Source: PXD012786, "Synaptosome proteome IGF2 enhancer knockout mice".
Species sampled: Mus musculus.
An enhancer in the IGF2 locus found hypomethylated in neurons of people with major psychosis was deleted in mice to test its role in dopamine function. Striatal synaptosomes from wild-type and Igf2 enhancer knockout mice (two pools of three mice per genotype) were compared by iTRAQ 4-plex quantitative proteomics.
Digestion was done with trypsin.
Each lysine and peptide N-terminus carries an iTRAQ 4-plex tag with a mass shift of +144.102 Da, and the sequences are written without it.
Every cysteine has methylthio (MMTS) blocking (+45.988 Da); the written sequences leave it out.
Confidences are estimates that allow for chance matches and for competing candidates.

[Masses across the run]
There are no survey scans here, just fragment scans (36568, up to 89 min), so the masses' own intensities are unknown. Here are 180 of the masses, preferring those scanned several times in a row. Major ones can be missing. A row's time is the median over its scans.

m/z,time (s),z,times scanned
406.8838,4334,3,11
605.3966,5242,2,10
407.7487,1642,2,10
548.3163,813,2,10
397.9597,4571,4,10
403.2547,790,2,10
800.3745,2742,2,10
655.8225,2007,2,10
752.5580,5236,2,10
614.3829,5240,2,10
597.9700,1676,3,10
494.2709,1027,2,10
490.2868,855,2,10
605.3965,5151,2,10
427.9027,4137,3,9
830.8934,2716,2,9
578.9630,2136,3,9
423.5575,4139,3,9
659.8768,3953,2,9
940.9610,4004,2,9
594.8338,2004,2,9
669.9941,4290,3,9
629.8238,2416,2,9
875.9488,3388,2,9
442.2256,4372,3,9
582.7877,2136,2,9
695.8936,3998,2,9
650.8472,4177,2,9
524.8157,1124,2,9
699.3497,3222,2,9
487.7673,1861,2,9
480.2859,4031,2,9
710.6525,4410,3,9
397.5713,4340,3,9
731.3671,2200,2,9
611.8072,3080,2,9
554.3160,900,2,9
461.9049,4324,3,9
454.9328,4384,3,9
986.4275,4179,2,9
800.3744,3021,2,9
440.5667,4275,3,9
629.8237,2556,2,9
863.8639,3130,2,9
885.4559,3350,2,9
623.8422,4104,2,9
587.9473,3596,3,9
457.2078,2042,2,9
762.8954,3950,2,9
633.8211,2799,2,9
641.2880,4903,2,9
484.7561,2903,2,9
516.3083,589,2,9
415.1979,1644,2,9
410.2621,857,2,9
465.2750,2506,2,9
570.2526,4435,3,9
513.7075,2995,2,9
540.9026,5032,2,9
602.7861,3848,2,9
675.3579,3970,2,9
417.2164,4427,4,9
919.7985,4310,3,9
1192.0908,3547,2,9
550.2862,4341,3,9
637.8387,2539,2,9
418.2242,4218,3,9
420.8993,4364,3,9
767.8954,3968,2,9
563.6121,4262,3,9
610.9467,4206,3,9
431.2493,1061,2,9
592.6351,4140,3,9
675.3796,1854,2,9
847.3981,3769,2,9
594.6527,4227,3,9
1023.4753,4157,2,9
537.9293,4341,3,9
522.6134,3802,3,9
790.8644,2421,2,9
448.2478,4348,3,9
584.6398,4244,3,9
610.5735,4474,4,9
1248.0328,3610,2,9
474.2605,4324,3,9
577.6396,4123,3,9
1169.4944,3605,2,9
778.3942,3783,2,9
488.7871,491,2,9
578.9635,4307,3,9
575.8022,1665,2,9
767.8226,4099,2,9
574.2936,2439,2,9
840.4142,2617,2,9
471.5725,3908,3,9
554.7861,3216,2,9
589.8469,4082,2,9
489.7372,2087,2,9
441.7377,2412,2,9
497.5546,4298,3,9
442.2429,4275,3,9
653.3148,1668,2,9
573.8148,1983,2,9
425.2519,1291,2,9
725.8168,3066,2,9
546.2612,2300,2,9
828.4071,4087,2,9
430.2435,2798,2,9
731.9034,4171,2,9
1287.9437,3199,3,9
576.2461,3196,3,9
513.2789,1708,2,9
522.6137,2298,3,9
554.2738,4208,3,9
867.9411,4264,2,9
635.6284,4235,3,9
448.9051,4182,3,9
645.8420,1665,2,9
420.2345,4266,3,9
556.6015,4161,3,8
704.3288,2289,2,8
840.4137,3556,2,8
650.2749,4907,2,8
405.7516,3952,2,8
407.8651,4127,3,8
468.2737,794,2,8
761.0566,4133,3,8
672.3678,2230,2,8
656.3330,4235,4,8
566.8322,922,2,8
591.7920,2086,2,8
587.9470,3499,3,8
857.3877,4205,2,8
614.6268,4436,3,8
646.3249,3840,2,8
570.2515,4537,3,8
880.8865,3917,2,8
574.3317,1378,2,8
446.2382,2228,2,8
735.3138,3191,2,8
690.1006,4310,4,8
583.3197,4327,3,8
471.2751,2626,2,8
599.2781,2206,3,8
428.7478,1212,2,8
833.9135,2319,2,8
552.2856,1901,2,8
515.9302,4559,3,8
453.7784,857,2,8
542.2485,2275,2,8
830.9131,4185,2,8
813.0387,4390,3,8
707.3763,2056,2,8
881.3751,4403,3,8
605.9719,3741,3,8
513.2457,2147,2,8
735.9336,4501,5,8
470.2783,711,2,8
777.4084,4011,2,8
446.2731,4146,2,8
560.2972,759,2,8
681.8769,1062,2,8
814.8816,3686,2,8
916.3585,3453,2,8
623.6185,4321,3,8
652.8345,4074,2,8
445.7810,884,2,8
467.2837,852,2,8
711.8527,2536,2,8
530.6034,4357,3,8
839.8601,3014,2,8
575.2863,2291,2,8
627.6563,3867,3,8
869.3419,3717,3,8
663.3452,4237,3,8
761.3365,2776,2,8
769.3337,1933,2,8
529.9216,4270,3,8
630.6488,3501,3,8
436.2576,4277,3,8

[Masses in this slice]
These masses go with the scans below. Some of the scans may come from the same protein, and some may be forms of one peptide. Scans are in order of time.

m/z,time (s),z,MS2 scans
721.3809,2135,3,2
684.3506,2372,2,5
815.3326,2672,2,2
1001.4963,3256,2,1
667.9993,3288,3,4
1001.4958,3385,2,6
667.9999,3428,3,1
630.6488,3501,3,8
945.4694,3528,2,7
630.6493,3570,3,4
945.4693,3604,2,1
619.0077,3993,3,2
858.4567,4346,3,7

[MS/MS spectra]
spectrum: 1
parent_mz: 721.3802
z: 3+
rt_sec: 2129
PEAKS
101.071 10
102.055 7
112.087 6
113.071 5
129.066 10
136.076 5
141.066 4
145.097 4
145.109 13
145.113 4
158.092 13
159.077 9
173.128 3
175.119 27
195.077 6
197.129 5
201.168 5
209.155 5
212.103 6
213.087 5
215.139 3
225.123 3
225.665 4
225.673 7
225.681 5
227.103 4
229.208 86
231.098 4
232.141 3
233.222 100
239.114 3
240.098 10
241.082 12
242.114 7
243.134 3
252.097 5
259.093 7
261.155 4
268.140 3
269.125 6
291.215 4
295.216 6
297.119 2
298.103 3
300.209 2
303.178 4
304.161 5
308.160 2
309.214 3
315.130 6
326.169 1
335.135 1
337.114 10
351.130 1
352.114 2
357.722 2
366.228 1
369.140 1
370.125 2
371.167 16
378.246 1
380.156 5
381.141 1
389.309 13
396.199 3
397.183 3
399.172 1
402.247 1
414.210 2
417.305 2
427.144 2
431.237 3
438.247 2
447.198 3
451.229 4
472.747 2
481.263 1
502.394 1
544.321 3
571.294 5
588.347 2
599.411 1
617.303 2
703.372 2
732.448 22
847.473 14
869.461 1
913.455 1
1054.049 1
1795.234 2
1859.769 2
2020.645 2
ID: KLSDDNTIGQEEIQQR (0.99)
Source protein: Spectrin alpha chain, non-erythrocytic 1 (Sptan1, P16546)
Annotation: y1+ = 175.119, b4+ = 732.448, b5+ = 847.473, whole tag = 145.109, y1-NH3+ = 158.092, a1+ = 389.309, Q immonium = 101.071, E immonium = 102.055, R-NH3 immonium = 112.087, b1++ = 209.155, y2+ = 303.178, y4+ = 544.321, y3+ = 431.237, b3++ = 309.214, b3-H2O++ = 300.209, b6-NH3++ = 472.747, b4-H2O++ = 357.722, y3-NH3+ = 414.210, b1+ = 417.305, b3-H2O+ = 599.411, a2+ = 502.394, b6++ = 481.263

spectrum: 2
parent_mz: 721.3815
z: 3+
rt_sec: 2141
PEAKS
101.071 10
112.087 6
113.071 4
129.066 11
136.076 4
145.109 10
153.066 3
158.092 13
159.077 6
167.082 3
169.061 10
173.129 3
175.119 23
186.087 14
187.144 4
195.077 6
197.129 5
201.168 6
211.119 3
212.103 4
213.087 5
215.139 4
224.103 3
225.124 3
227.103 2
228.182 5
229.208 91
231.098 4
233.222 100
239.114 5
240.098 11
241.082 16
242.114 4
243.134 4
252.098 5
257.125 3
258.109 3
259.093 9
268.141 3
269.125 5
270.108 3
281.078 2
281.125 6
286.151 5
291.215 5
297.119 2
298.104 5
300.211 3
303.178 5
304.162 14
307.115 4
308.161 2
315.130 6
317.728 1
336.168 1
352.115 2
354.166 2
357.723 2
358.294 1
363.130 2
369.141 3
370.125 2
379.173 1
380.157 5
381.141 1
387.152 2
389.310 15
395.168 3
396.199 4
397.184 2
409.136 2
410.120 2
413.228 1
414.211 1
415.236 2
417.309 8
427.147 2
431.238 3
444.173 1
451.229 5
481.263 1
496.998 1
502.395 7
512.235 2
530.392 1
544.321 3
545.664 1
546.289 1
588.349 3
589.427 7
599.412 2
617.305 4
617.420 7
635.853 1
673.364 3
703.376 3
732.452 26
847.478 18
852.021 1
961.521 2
The same precursor as scan 1 and at about the same time. The peaks in common include that scan's b1+, b4+, b5+, b6++, y1+, y2+, y3+ and y4+.
ID: KLSDDNTIGQEEIQQR (0.99)
Source protein: Spectrin alpha chain, non-erythrocytic 1 (Sptan1, P16546)
Annotation: b4+ = 732.452, y1+ = 175.119, b5+ = 847.478, a1+ = 389.310, y1-NH3+ = 158.092, Q immonium = 101.071, whole tag = 145.109, b1+ = 417.309, a3+ = 589.427, a2+ = 502.395, b3+ = 617.420, R-NH3 immonium = 112.087, internal-GQE = 315.130, y2+ = 303.178, y2-NH3+ = 286.151, b3-H2O++ = 300.211, internal-QEE-H2O = 369.141, y4+ = 544.321, y5+ = 673.364, y3+ = 431.238, b5-H2O++ = 415.236, b6+ = 961.521, b3-H2O+ = 599.412, internal-GQE-H2O = 297.119, internal-QEE = 387.152, b4-H2O++ = 357.723, y3-NH3+ = 414.211, b6++ = 481.263, b2+ = 530.392, internal-GQEE = 444.173, y3-H2O+ = 413.228

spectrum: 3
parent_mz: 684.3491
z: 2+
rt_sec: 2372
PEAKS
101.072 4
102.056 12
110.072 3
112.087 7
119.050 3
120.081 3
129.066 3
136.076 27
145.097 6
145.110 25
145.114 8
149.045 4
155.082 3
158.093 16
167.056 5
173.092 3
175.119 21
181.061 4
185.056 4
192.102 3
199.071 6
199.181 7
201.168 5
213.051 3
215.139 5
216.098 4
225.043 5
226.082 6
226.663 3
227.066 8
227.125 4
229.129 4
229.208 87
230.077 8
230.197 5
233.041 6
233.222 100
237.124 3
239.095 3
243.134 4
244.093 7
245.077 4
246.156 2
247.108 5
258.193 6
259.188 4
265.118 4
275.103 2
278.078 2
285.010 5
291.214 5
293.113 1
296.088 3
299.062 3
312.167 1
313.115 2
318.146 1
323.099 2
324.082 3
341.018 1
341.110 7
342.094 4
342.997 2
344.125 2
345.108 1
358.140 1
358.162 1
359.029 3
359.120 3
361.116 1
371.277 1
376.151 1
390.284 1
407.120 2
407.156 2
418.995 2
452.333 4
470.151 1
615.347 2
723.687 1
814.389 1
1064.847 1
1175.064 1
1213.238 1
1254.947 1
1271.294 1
ID: LIEDNEYTAR (0.50); or IIEDNEYTAR (0.50)
The I/L forms fit the peaks equally well.
Source protein: Proto-oncogene tyrosine-protein kinase Src (Src, P05480) (or a close relative)
Annotation under the best match: Y immonium = 136.076, whole tag = 145.110, y1+ = 175.119, y1-NH3+ = 158.093, E immonium = 102.056, R-NH3 immonium = 112.087, b1+ = 258.193, a1+ = 230.197, y2-NH3+ = 229.129, y2+ = 246.156, b4+ = 615.347, b2+ = 371.277

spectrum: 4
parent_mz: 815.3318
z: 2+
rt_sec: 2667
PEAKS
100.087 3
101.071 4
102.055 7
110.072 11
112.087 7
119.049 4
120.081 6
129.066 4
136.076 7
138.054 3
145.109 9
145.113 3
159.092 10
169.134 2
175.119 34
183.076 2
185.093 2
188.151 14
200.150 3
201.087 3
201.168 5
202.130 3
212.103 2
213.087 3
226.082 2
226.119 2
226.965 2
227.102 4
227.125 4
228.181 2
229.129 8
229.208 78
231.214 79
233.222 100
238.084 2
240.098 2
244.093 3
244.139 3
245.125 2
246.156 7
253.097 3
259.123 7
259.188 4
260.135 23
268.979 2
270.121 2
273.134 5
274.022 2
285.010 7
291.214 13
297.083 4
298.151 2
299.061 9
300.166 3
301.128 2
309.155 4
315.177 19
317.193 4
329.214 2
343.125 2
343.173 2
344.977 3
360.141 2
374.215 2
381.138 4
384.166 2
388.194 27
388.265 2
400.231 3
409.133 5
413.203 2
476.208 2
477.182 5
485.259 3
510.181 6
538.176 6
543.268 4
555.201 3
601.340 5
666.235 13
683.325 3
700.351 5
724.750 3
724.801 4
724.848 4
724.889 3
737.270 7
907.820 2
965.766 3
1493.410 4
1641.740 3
ID: DCEQAENWM[+15.9949]AAR (0.90); or DCEQAENW[+15.9949]MAAR (0.05)
The doubt is over which residue is modified.
Source protein: Spectrin alpha chain, non-erythrocytic 1 (Sptan1, P16546)
Annotation under the best match: y1+ = 175.119, b1+ = 260.135, b4+ = 666.235, W immonium = 159.092, whole tag = 145.109, y2-NH3+ = 229.129, R-NH3 immonium = 112.087, b5+ = 737.270, y2+ = 246.156, E immonium = 102.055, a3+ = 510.181, b3+ = 538.176, b2+ = 409.133, y6-CH4SO+ = 700.351, Q immonium = 101.071, a2+ = 381.138, y3+ = 317.193, y3-NH3+ = 300.166, y4-CH4SO+ = 400.231

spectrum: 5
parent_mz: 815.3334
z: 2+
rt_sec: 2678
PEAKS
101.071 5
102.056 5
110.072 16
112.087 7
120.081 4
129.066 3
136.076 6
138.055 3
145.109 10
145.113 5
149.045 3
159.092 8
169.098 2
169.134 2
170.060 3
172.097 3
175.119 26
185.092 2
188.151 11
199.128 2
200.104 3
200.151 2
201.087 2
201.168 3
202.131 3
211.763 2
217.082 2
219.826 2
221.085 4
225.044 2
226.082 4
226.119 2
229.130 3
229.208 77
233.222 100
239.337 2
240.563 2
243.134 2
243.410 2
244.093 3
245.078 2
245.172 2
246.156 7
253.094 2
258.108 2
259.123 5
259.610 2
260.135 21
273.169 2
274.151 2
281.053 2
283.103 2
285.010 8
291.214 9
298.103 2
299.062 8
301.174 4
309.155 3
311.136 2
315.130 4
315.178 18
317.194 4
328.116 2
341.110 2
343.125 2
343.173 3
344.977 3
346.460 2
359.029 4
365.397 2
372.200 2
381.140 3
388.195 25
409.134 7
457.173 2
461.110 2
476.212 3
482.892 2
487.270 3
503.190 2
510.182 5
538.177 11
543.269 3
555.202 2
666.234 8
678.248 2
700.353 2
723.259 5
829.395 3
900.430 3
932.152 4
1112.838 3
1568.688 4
The same precursor as scan 4 and at about the same time. The peaks in common include that scan's b1+, b2+, b3+, b4+, y1+, y2+ and y3+.
ID: DCEQAENWM[+15.9949]AAR (0.95)
Source protein: Spectrin alpha chain, non-erythrocytic 1 (Sptan1, P16546)
Annotation: y1+ = 175.119, b1+ = 260.135, b3+ = 538.177, whole tag = 145.109, W immonium = 159.092, b4+ = 666.234, R-NH3 immonium = 112.087, y2+ = 246.156, b2+ = 409.134, Q immonium = 101.071, a3+ = 510.182, E immonium = 102.056, y3+ = 317.194, y8-CH4SO+ = 900.430, y2-NH3+ = 229.130, a2+ = 381.140, y7-CH4SO+ = 829.395, y6-CH4SO+ = 700.353

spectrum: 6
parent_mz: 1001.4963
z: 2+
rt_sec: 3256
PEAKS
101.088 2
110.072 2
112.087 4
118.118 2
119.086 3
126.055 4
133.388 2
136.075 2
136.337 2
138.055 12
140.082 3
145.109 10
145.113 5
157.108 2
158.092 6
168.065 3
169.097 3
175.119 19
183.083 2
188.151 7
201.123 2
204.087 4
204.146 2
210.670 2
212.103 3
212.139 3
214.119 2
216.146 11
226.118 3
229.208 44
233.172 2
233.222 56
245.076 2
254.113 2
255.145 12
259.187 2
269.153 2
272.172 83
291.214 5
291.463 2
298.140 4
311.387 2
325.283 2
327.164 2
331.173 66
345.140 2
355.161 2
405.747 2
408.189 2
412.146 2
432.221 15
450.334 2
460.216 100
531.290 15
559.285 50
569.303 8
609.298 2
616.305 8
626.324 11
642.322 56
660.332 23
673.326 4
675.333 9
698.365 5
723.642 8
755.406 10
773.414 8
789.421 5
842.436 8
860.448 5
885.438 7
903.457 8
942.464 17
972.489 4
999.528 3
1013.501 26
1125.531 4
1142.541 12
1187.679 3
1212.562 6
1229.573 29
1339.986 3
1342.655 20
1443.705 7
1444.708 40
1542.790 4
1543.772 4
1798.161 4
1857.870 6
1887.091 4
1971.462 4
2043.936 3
ID: ADEVTLSEAGSTAGPAEPR (0.99)
Source protein: Paralemmin-1 (Palm, Q9Z0P4)
Annotation: b3+ = 460.216, y2+ = 272.172, b2+ = 331.173, b5-H2O+ = 642.322, b4+ = 559.285, y13+ = 1229.573, y11+ = 1013.501, b5+ = 660.332, y14+ = 1342.655, y1+ = 175.119, y10+ = 942.464, a4+ = 531.290, a3+ = 432.221, y2-NH3+ = 255.145, y12+ = 1142.541, y6+ = 626.324, b1+ = 216.146, b6-H2O+ = 755.406, whole tag = 145.109, b6+ = 773.414, b7-H2O+ = 842.436, y5+ = 569.303, y9+ = 885.438, a1+ = 188.151, y15+ = 1443.705, y1-NH3+ = 158.092, b7+ = 860.448, internal-PAE = 298.140, R-NH3 immonium = 112.087, internal-AGP = 226.118, internal-PA = 169.097, y6-NH3+ = 609.298, internal-GPAE = 355.161, internal-DE = 245.076, internal-VT = 201.123, internal-SEAG = 345.140, y1-H2O+ = 157.108, internal-TAGP = 327.164

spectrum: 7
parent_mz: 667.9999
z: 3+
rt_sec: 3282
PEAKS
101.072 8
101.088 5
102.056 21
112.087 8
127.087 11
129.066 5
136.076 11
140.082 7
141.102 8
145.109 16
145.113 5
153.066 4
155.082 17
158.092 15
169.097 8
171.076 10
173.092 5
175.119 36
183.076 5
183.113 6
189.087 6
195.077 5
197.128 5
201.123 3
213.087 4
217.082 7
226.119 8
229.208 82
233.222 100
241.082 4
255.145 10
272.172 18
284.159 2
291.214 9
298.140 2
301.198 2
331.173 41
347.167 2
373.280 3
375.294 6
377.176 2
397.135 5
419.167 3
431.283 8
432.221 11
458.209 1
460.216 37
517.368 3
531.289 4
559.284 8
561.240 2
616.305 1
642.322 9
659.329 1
The same neutral mass as scan 6, at another charge and at about the same time. The peaks in common include scan 6's b2+, b3+, b4+, y1+ and y2+.
ID: ADEVTLSEAGSTAGPAEPR (0.90)
Source protein: Paralemmin-1 (Palm, Q9Z0P4)
Annotation: b2+ = 331.173, b3+ = 460.216, y1+ = 175.119, E immonium = 102.056, y2+ = 272.172, whole tag = 145.109, y1-NH3+ = 158.092, a3+ = 432.221, y2-NH3+ = 255.145, b5-H2O+ = 642.322, internal-AGP = 226.119, R-NH3 immonium = 112.087, b4+ = 559.284, a4+ = 531.289, internal-PAE = 298.140

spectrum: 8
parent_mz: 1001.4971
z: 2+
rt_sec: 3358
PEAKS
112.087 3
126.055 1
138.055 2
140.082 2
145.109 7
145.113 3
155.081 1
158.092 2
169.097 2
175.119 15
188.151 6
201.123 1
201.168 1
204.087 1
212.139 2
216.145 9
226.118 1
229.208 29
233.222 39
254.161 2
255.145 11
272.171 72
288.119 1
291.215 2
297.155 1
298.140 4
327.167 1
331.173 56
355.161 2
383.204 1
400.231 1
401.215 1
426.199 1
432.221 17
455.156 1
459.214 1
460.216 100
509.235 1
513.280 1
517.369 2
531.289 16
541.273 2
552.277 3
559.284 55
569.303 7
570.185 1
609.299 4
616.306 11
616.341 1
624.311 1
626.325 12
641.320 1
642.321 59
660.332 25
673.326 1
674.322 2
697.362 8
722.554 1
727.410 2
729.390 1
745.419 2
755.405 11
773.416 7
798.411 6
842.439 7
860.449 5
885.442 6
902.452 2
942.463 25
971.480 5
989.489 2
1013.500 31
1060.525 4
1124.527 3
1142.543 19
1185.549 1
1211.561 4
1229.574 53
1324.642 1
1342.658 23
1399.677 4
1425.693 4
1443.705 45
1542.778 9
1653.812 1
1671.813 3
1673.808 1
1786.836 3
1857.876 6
The same precursor as scan 6, but 2 min later. The peaks in common include that scan's y6+, y9+, y10+, y11+, y12+, y13+, y14+ and y15+.
ID: ADEVTLSEAGSTAGPAEPR (0.99)
Source protein: Paralemmin-1 (Palm, Q9Z0P4)
Annotation: b3+ = 460.216, y2+ = 272.171, b5-H2O+ = 642.321, b2+ = 331.173, b4+ = 559.284, y13+ = 1229.574, y15+ = 1443.705, y11+ = 1013.500, y10+ = 942.463, b5+ = 660.332, y14+ = 1342.658, y12+ = 1142.543, a3+ = 432.221, a4+ = 531.289, y1+ = 175.119, y6+ = 626.325, y2-NH3+ = 255.145, b6-H2O+ = 755.405, b1+ = 216.145, y16+ = 1542.778, y7+ = 697.362, b6+ = 773.416, y5+ = 569.303, b7-H2O+ = 842.439, whole tag = 145.109, a1+ = 188.151, y9+ = 885.442, y8+ = 798.411, b8-H2O+ = 971.480, b7+ = 860.449, y6-NH3+ = 609.299, y15-H2O+ = 1425.693, internal-PAE = 298.140, y13-H2O+ = 1211.561, b9+ = 1060.525, y12-H2O+ = 1124.527, y17+ = 1671.813, y18+ = 1786.836, y5-NH3+ = 552.277, R-NH3 immonium = 112.087, internal-GPAE = 355.161, y1-NH3+ = 158.092, b8+ = 989.489, y2-H2O+ = 254.161, a6+ = 745.419, internal-PA = 169.097, b4-H2O+ = 541.273, internal-AGP = 226.118, y14-H2O+ = 1324.642, internal-GP = 155.081, internal-AGPA = 297.155, y17-H2O+ = 1653.812, y3+ = 401.215, internal-VT = 201.123, internal-TAGP = 327.167, y3-H2O+ = 383.204, internal-SEA = 288.119

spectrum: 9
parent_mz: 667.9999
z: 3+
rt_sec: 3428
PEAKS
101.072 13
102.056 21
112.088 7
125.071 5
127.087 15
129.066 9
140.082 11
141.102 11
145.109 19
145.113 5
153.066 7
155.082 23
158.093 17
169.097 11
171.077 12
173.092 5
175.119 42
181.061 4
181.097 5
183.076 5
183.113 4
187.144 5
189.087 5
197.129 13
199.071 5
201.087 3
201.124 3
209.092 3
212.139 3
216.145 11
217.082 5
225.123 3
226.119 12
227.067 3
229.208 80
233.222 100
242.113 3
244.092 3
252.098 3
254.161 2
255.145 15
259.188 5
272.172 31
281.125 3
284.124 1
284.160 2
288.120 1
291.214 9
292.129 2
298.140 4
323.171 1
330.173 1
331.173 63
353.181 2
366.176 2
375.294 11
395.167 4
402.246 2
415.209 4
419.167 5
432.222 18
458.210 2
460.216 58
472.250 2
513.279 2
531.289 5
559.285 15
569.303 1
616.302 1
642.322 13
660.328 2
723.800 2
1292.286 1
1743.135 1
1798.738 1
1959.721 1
The same precursor as scan 7, but 2 min later. The peaks in common include scan 7's b2+, b3+, b4+, y1+ and y2+.
ID: ADEVTLSEAGSTAGPAEPR (0.99)
Source protein: Paralemmin-1 (Palm, Q9Z0P4)
Annotation: b2+ = 331.173, b3+ = 460.216, y1+ = 175.119, y2+ = 272.172, E immonium = 102.056, whole tag = 145.109, a3+ = 432.222, y1-NH3+ = 158.093, y2-NH3+ = 255.145, b4+ = 559.285, b5-H2O+ = 642.322, internal-AGP = 226.119, b1+ = 216.145, R-NH3 immonium = 112.088, a4+ = 531.289, internal-PAE = 298.140, y2-H2O+ = 254.161, y4+ = 472.250, b5+ = 660.328, y5+ = 569.303, internal-SEA = 288.120

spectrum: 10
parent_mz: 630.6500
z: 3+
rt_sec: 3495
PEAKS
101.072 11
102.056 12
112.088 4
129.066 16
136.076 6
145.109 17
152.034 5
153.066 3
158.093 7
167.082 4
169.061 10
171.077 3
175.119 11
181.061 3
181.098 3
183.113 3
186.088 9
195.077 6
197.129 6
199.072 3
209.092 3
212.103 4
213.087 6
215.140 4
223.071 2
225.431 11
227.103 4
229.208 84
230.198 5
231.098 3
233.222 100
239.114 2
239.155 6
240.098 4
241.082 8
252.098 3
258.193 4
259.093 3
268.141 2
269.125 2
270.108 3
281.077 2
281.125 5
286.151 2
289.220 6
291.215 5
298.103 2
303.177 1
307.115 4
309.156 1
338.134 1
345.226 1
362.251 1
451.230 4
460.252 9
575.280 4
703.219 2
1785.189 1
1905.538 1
Compared with scan 1, the neutral mass is about 272.19 Da lighter. Shared peaks include scan 1's y1+ and y2+. Shifted by that mass: that scan's b4+ to 460.252 (b3+ here), b5+ to 575.280 (b4+ here).
ID: LSDDNTIGQEEIQQR (0.90)
Source protein: Spectrin alpha chain, non-erythrocytic 1 (Sptan1, P16546)
Annotation: whole tag = 145.109, E immonium = 102.056, y1+ = 175.119, Q immonium = 101.072, b3+ = 460.252, y1-NH3+ = 158.093, a1+ = 230.198, b4+ = 575.280, R-NH3 immonium = 112.088, b1+ = 258.193, y2-NH3+ = 286.151, y2+ = 303.177, b2+ = 345.226

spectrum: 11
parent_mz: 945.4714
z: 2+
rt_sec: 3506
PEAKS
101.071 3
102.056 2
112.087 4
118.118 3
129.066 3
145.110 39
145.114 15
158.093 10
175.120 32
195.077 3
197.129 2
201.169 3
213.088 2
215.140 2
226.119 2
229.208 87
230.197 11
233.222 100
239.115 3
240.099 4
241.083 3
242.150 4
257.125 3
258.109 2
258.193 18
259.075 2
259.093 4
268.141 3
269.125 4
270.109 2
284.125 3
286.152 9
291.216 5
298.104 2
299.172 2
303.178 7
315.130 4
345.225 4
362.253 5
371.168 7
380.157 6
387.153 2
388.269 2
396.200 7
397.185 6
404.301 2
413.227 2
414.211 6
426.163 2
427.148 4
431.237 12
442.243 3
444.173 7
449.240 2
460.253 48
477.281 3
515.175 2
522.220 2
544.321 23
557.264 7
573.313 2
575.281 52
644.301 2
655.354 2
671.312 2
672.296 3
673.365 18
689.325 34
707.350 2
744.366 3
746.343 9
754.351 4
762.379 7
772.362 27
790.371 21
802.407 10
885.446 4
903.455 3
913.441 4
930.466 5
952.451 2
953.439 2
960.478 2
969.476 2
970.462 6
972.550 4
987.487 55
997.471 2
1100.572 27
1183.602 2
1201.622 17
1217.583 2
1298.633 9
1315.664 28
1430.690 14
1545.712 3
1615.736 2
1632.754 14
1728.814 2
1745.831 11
Same neutral mass as scan 10, in a different charge state and at about the same time. Shared peaks include that scan's b1+, b2+, b3+, b4+, y1+ and y2+.
ID: LSDDNTIGQEEIQQR (0.99)
Source protein: Spectrin alpha chain, non-erythrocytic 1 (Sptan1, P16546)
Annotation: y8+ = 987.487, b4+ = 575.281, b3+ = 460.253, whole tag = 145.110, b5+ = 689.325, y1+ = 175.120, y11+ = 1315.664, b6-H2O+ = 772.362, y9+ = 1100.572, y4+ = 544.321, b6+ = 790.371, b1+ = 258.193, y5+ = 673.365, y10+ = 1201.622, y12+ = 1430.690, y14+ = 1632.754, y3+ = 431.237, a1+ = 230.197, y6+ = 802.407, y1-NH3+ = 158.093, y11-NH3+ = 1298.633, y2-NH3+ = 286.152, internal-GQEE = 444.173, b4-H2O+ = 557.264, y2+ = 303.178, a6+ = 762.379, y3-NH3+ = 414.211, y8-NH3+ = 970.462, y7+ = 930.466, internal-EE = 259.093, internal-QE-H2O = 240.099, b7-H2O+ = 885.446, b2+ = 345.225, internal-IQ = 242.150, R-NH3 immonium = 112.087, internal-GQE = 315.130, y7-NH3+ = 913.441, Q immonium = 101.071, b3-H2O+ = 442.243, internal-QQ = 257.125, y13+ = 1545.712, internal-EE-H2O = 241.083, b5-NH3+ = 672.296, b7+ = 903.455, y3-H2O+ = 413.227, internal-IGQ = 299.172, b8+ = 960.478, y10-H2O+ = 1183.602, internal-TI-H2O = 197.129, b10+ = 1217.583, b5-H2O+ = 671.312, internal-TI = 215.140, y5-H2O+ = 655.354, internal-QE = 258.109, E immonium = 102.056, y14-NH3+ = 1615.736, internal-QEE = 387.153, y8-H2O+ = 969.476

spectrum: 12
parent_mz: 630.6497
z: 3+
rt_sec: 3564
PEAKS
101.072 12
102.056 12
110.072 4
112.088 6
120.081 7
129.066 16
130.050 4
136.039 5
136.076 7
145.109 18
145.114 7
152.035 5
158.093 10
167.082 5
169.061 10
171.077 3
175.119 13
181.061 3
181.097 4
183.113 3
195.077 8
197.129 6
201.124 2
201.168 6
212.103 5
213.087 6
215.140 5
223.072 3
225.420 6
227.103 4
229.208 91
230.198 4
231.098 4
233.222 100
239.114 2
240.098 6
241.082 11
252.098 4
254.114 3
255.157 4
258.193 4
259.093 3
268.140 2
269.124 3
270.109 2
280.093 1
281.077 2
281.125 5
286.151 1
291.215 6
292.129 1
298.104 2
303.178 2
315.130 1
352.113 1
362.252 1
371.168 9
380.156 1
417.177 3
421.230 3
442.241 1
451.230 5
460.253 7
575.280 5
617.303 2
Same precursor as scan 10. Shared peaks include scan 10's b1+, b3+, b4+, y1+ and y2+.
ID: LSDDNTIGQEEIQQR (0.90)
Source protein: Spectrin alpha chain, non-erythrocytic 1 (Sptan1, P16546)
Annotation: whole tag = 145.109, y1+ = 175.119, E immonium = 102.056, Q immonium = 101.072, y1-NH3+ = 158.093, b3+ = 460.253, R-NH3 immonium = 112.088, b4+ = 575.280, b1+ = 258.193, a1+ = 230.198, y2+ = 303.178, y2-NH3+ = 286.151, b3-H2O+ = 442.241

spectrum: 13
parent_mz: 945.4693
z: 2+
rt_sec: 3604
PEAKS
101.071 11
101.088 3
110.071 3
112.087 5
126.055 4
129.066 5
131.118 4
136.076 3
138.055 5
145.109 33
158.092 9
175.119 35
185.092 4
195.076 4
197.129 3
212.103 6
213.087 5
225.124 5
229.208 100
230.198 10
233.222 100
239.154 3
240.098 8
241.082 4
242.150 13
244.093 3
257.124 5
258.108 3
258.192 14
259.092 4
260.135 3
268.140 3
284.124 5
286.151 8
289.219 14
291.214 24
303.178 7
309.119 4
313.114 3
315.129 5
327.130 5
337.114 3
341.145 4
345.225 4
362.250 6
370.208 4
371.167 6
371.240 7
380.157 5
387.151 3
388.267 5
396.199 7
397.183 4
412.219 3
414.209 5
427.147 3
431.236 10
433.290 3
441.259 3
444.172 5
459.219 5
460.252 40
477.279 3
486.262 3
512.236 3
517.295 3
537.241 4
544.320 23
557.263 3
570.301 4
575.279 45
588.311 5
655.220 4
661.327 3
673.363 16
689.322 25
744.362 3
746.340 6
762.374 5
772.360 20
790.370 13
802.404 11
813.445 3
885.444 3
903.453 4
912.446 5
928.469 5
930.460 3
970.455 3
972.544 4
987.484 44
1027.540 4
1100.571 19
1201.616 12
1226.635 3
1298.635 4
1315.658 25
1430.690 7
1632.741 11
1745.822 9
Same neutral mass as scan 12, at another charge. Recurring here: scan 12's b1+, b3+, b4+, y1+ and y2+.
ID: LSDDNTIGQEEIQQR (0.99)
Source protein: Spectrin alpha chain, non-erythrocytic 1 (Sptan1, P16546)
Annotation: b4+ = 575.279, y8+ = 987.484, b3+ = 460.252, y1+ = 175.119, whole tag = 145.109, y11+ = 1315.658, b5+ = 689.322, y4+ = 544.320, b6-H2O+ = 772.360, y9+ = 1100.571, y5+ = 673.363, b1+ = 258.192, internal-IQ = 242.150, b6+ = 790.370, y10+ = 1201.616, Q immonium = 101.071, y6+ = 802.404, y14+ = 1632.741, a1+ = 230.198, y3+ = 431.236, y1-NH3+ = 158.092, internal-QE-H2O = 240.098, y2-NH3+ = 286.151, y12+ = 1430.690, y2+ = 303.178, R-NH3 immonium = 112.087, internal-QQ = 257.124, internal-GQEE = 444.172, y7-H2O+ = 912.446, a6+ = 762.374, y3-NH3+ = 414.209, internal-GQE = 315.129, b2+ = 345.225, y11-NH3+ = 1298.635, internal-EE = 259.092, b7+ = 903.453, internal-EE-H2O = 241.082, internal-IQQ = 370.208, internal-QE = 258.108, a5+ = 661.327, y7+ = 930.460, y8-NH3+ = 970.455, internal-QEE = 387.151, b7-H2O+ = 885.444, b4-H2O+ = 557.263

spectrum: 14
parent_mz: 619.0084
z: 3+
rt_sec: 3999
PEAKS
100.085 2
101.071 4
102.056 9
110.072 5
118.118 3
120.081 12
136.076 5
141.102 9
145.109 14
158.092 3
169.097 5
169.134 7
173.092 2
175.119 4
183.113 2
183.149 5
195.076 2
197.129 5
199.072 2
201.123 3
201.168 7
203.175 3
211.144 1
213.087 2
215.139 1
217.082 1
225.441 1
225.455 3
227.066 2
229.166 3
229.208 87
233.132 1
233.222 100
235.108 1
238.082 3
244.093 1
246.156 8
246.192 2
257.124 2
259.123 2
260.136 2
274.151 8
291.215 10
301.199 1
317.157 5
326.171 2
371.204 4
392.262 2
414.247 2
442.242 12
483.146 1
ID: unassigned

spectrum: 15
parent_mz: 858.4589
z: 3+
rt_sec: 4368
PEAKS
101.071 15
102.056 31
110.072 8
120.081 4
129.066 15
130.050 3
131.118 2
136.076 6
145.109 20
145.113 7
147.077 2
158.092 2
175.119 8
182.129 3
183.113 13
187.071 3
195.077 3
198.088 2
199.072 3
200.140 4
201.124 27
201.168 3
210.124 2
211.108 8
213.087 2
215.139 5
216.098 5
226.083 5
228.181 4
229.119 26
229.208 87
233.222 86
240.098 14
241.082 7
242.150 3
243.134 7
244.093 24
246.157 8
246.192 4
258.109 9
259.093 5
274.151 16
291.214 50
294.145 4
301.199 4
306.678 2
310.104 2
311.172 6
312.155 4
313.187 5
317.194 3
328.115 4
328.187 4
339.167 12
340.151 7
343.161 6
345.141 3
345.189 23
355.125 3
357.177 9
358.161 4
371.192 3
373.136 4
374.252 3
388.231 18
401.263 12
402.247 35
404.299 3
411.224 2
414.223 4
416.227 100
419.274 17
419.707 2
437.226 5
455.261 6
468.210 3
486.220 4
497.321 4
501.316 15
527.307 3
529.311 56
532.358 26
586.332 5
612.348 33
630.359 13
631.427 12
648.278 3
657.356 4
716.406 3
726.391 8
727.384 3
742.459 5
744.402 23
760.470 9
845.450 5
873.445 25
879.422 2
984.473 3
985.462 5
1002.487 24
ID: EAALTNEEVGADLEQVEVLQK (0.99)
Source protein: Spectrin alpha chain, non-erythrocytic 1 (Sptan1, P16546)
Annotation: b3+ = 416.227, b4+ = 529.311, y1+ = 291.214, y2-NH3+ = 402.247, b5-H2O+ = 612.348, E immonium = 102.056, internal-EV-CO = 201.124, y3+ = 532.358, internal-EV = 229.119, b7+ = 873.445, internal-NE = 244.093, b8+ = 1002.487, b6+ = 744.402, b2+ = 345.189, whole tag = 145.109, a3+ = 388.231, y2+ = 419.274, b1+ = 274.151, internal-GA = 129.066, a4+ = 501.316, Q immonium = 101.071, internal-EQ-H2O = 240.098, b5+ = 630.359, internal-EQV-H2O = 339.167, y2-H2O+ = 401.263, y4+ = 631.427, y5+ = 760.470, internal-EQV = 357.177, internal-EQ = 258.109, a1+ = 246.157, internal-EV-H2O = 211.108, b6-H2O+ = 726.391, internal-LE = 243.134, internal-EEV-H2O = 340.151, internal-EE-H2O = 241.082, internal-VGAD = 343.161, b8-NH3+ = 985.462, internal-TN = 216.098, internal-EE = 259.093, y5-H2O+ = 742.459, a7+ = 845.450, internal-LT = 215.139, internal-NE-H2O = 226.083, internal-NEE = 373.136, internal-EEV = 358.161, internal-DLEQ = 486.220, internal-VEV = 328.187, internal-NEE-H2O = 355.125, internal-LEQ = 371.192, a2+ = 317.194, b8-H2O+ = 984.473, internal-LQ = 242.150, internal-TNE = 345.141, a6+ = 716.406, internal-AD = 187.071, internal-TN-H2O = 198.088

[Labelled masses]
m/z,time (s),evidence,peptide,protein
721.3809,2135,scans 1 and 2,KLSDDNTIGQEEIQQR,Sptan1
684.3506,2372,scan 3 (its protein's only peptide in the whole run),LIEDNEYTAR (I or L uncertain),Src (or a close relative) (rests on one peptide)
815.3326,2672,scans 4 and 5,DCEQAENWM[+15.9949]AAR,Sptan1
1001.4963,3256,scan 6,ADEVTLSEAGSTAGPAEPR,Palm
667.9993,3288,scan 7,ADEVTLSEAGSTAGPAEPR,Palm
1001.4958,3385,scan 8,ADEVTLSEAGSTAGPAEPR,Palm
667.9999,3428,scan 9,ADEVTLSEAGSTAGPAEPR,Palm
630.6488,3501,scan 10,LSDDNTIGQEEIQQR,Sptan1
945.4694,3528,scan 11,LSDDNTIGQEEIQQR,Sptan1
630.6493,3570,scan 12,LSDDNTIGQEEIQQR,Sptan1
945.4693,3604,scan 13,LSDDNTIGQEEIQQR,Sptan1
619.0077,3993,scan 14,not assigned,-
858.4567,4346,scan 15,EAALTNEEVGADLEQVEVLQK,Sptan1

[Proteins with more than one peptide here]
- Scans 1, 2, 4, 5, 10, 11, 12, 13 and 15: 4 peptides of Spectrin alpha chain, non-erythrocytic 1 (Sptan1, P16546). These scans cover residues 1111-1131, 1453-1464 and 1829-1844 of its 2472 residues.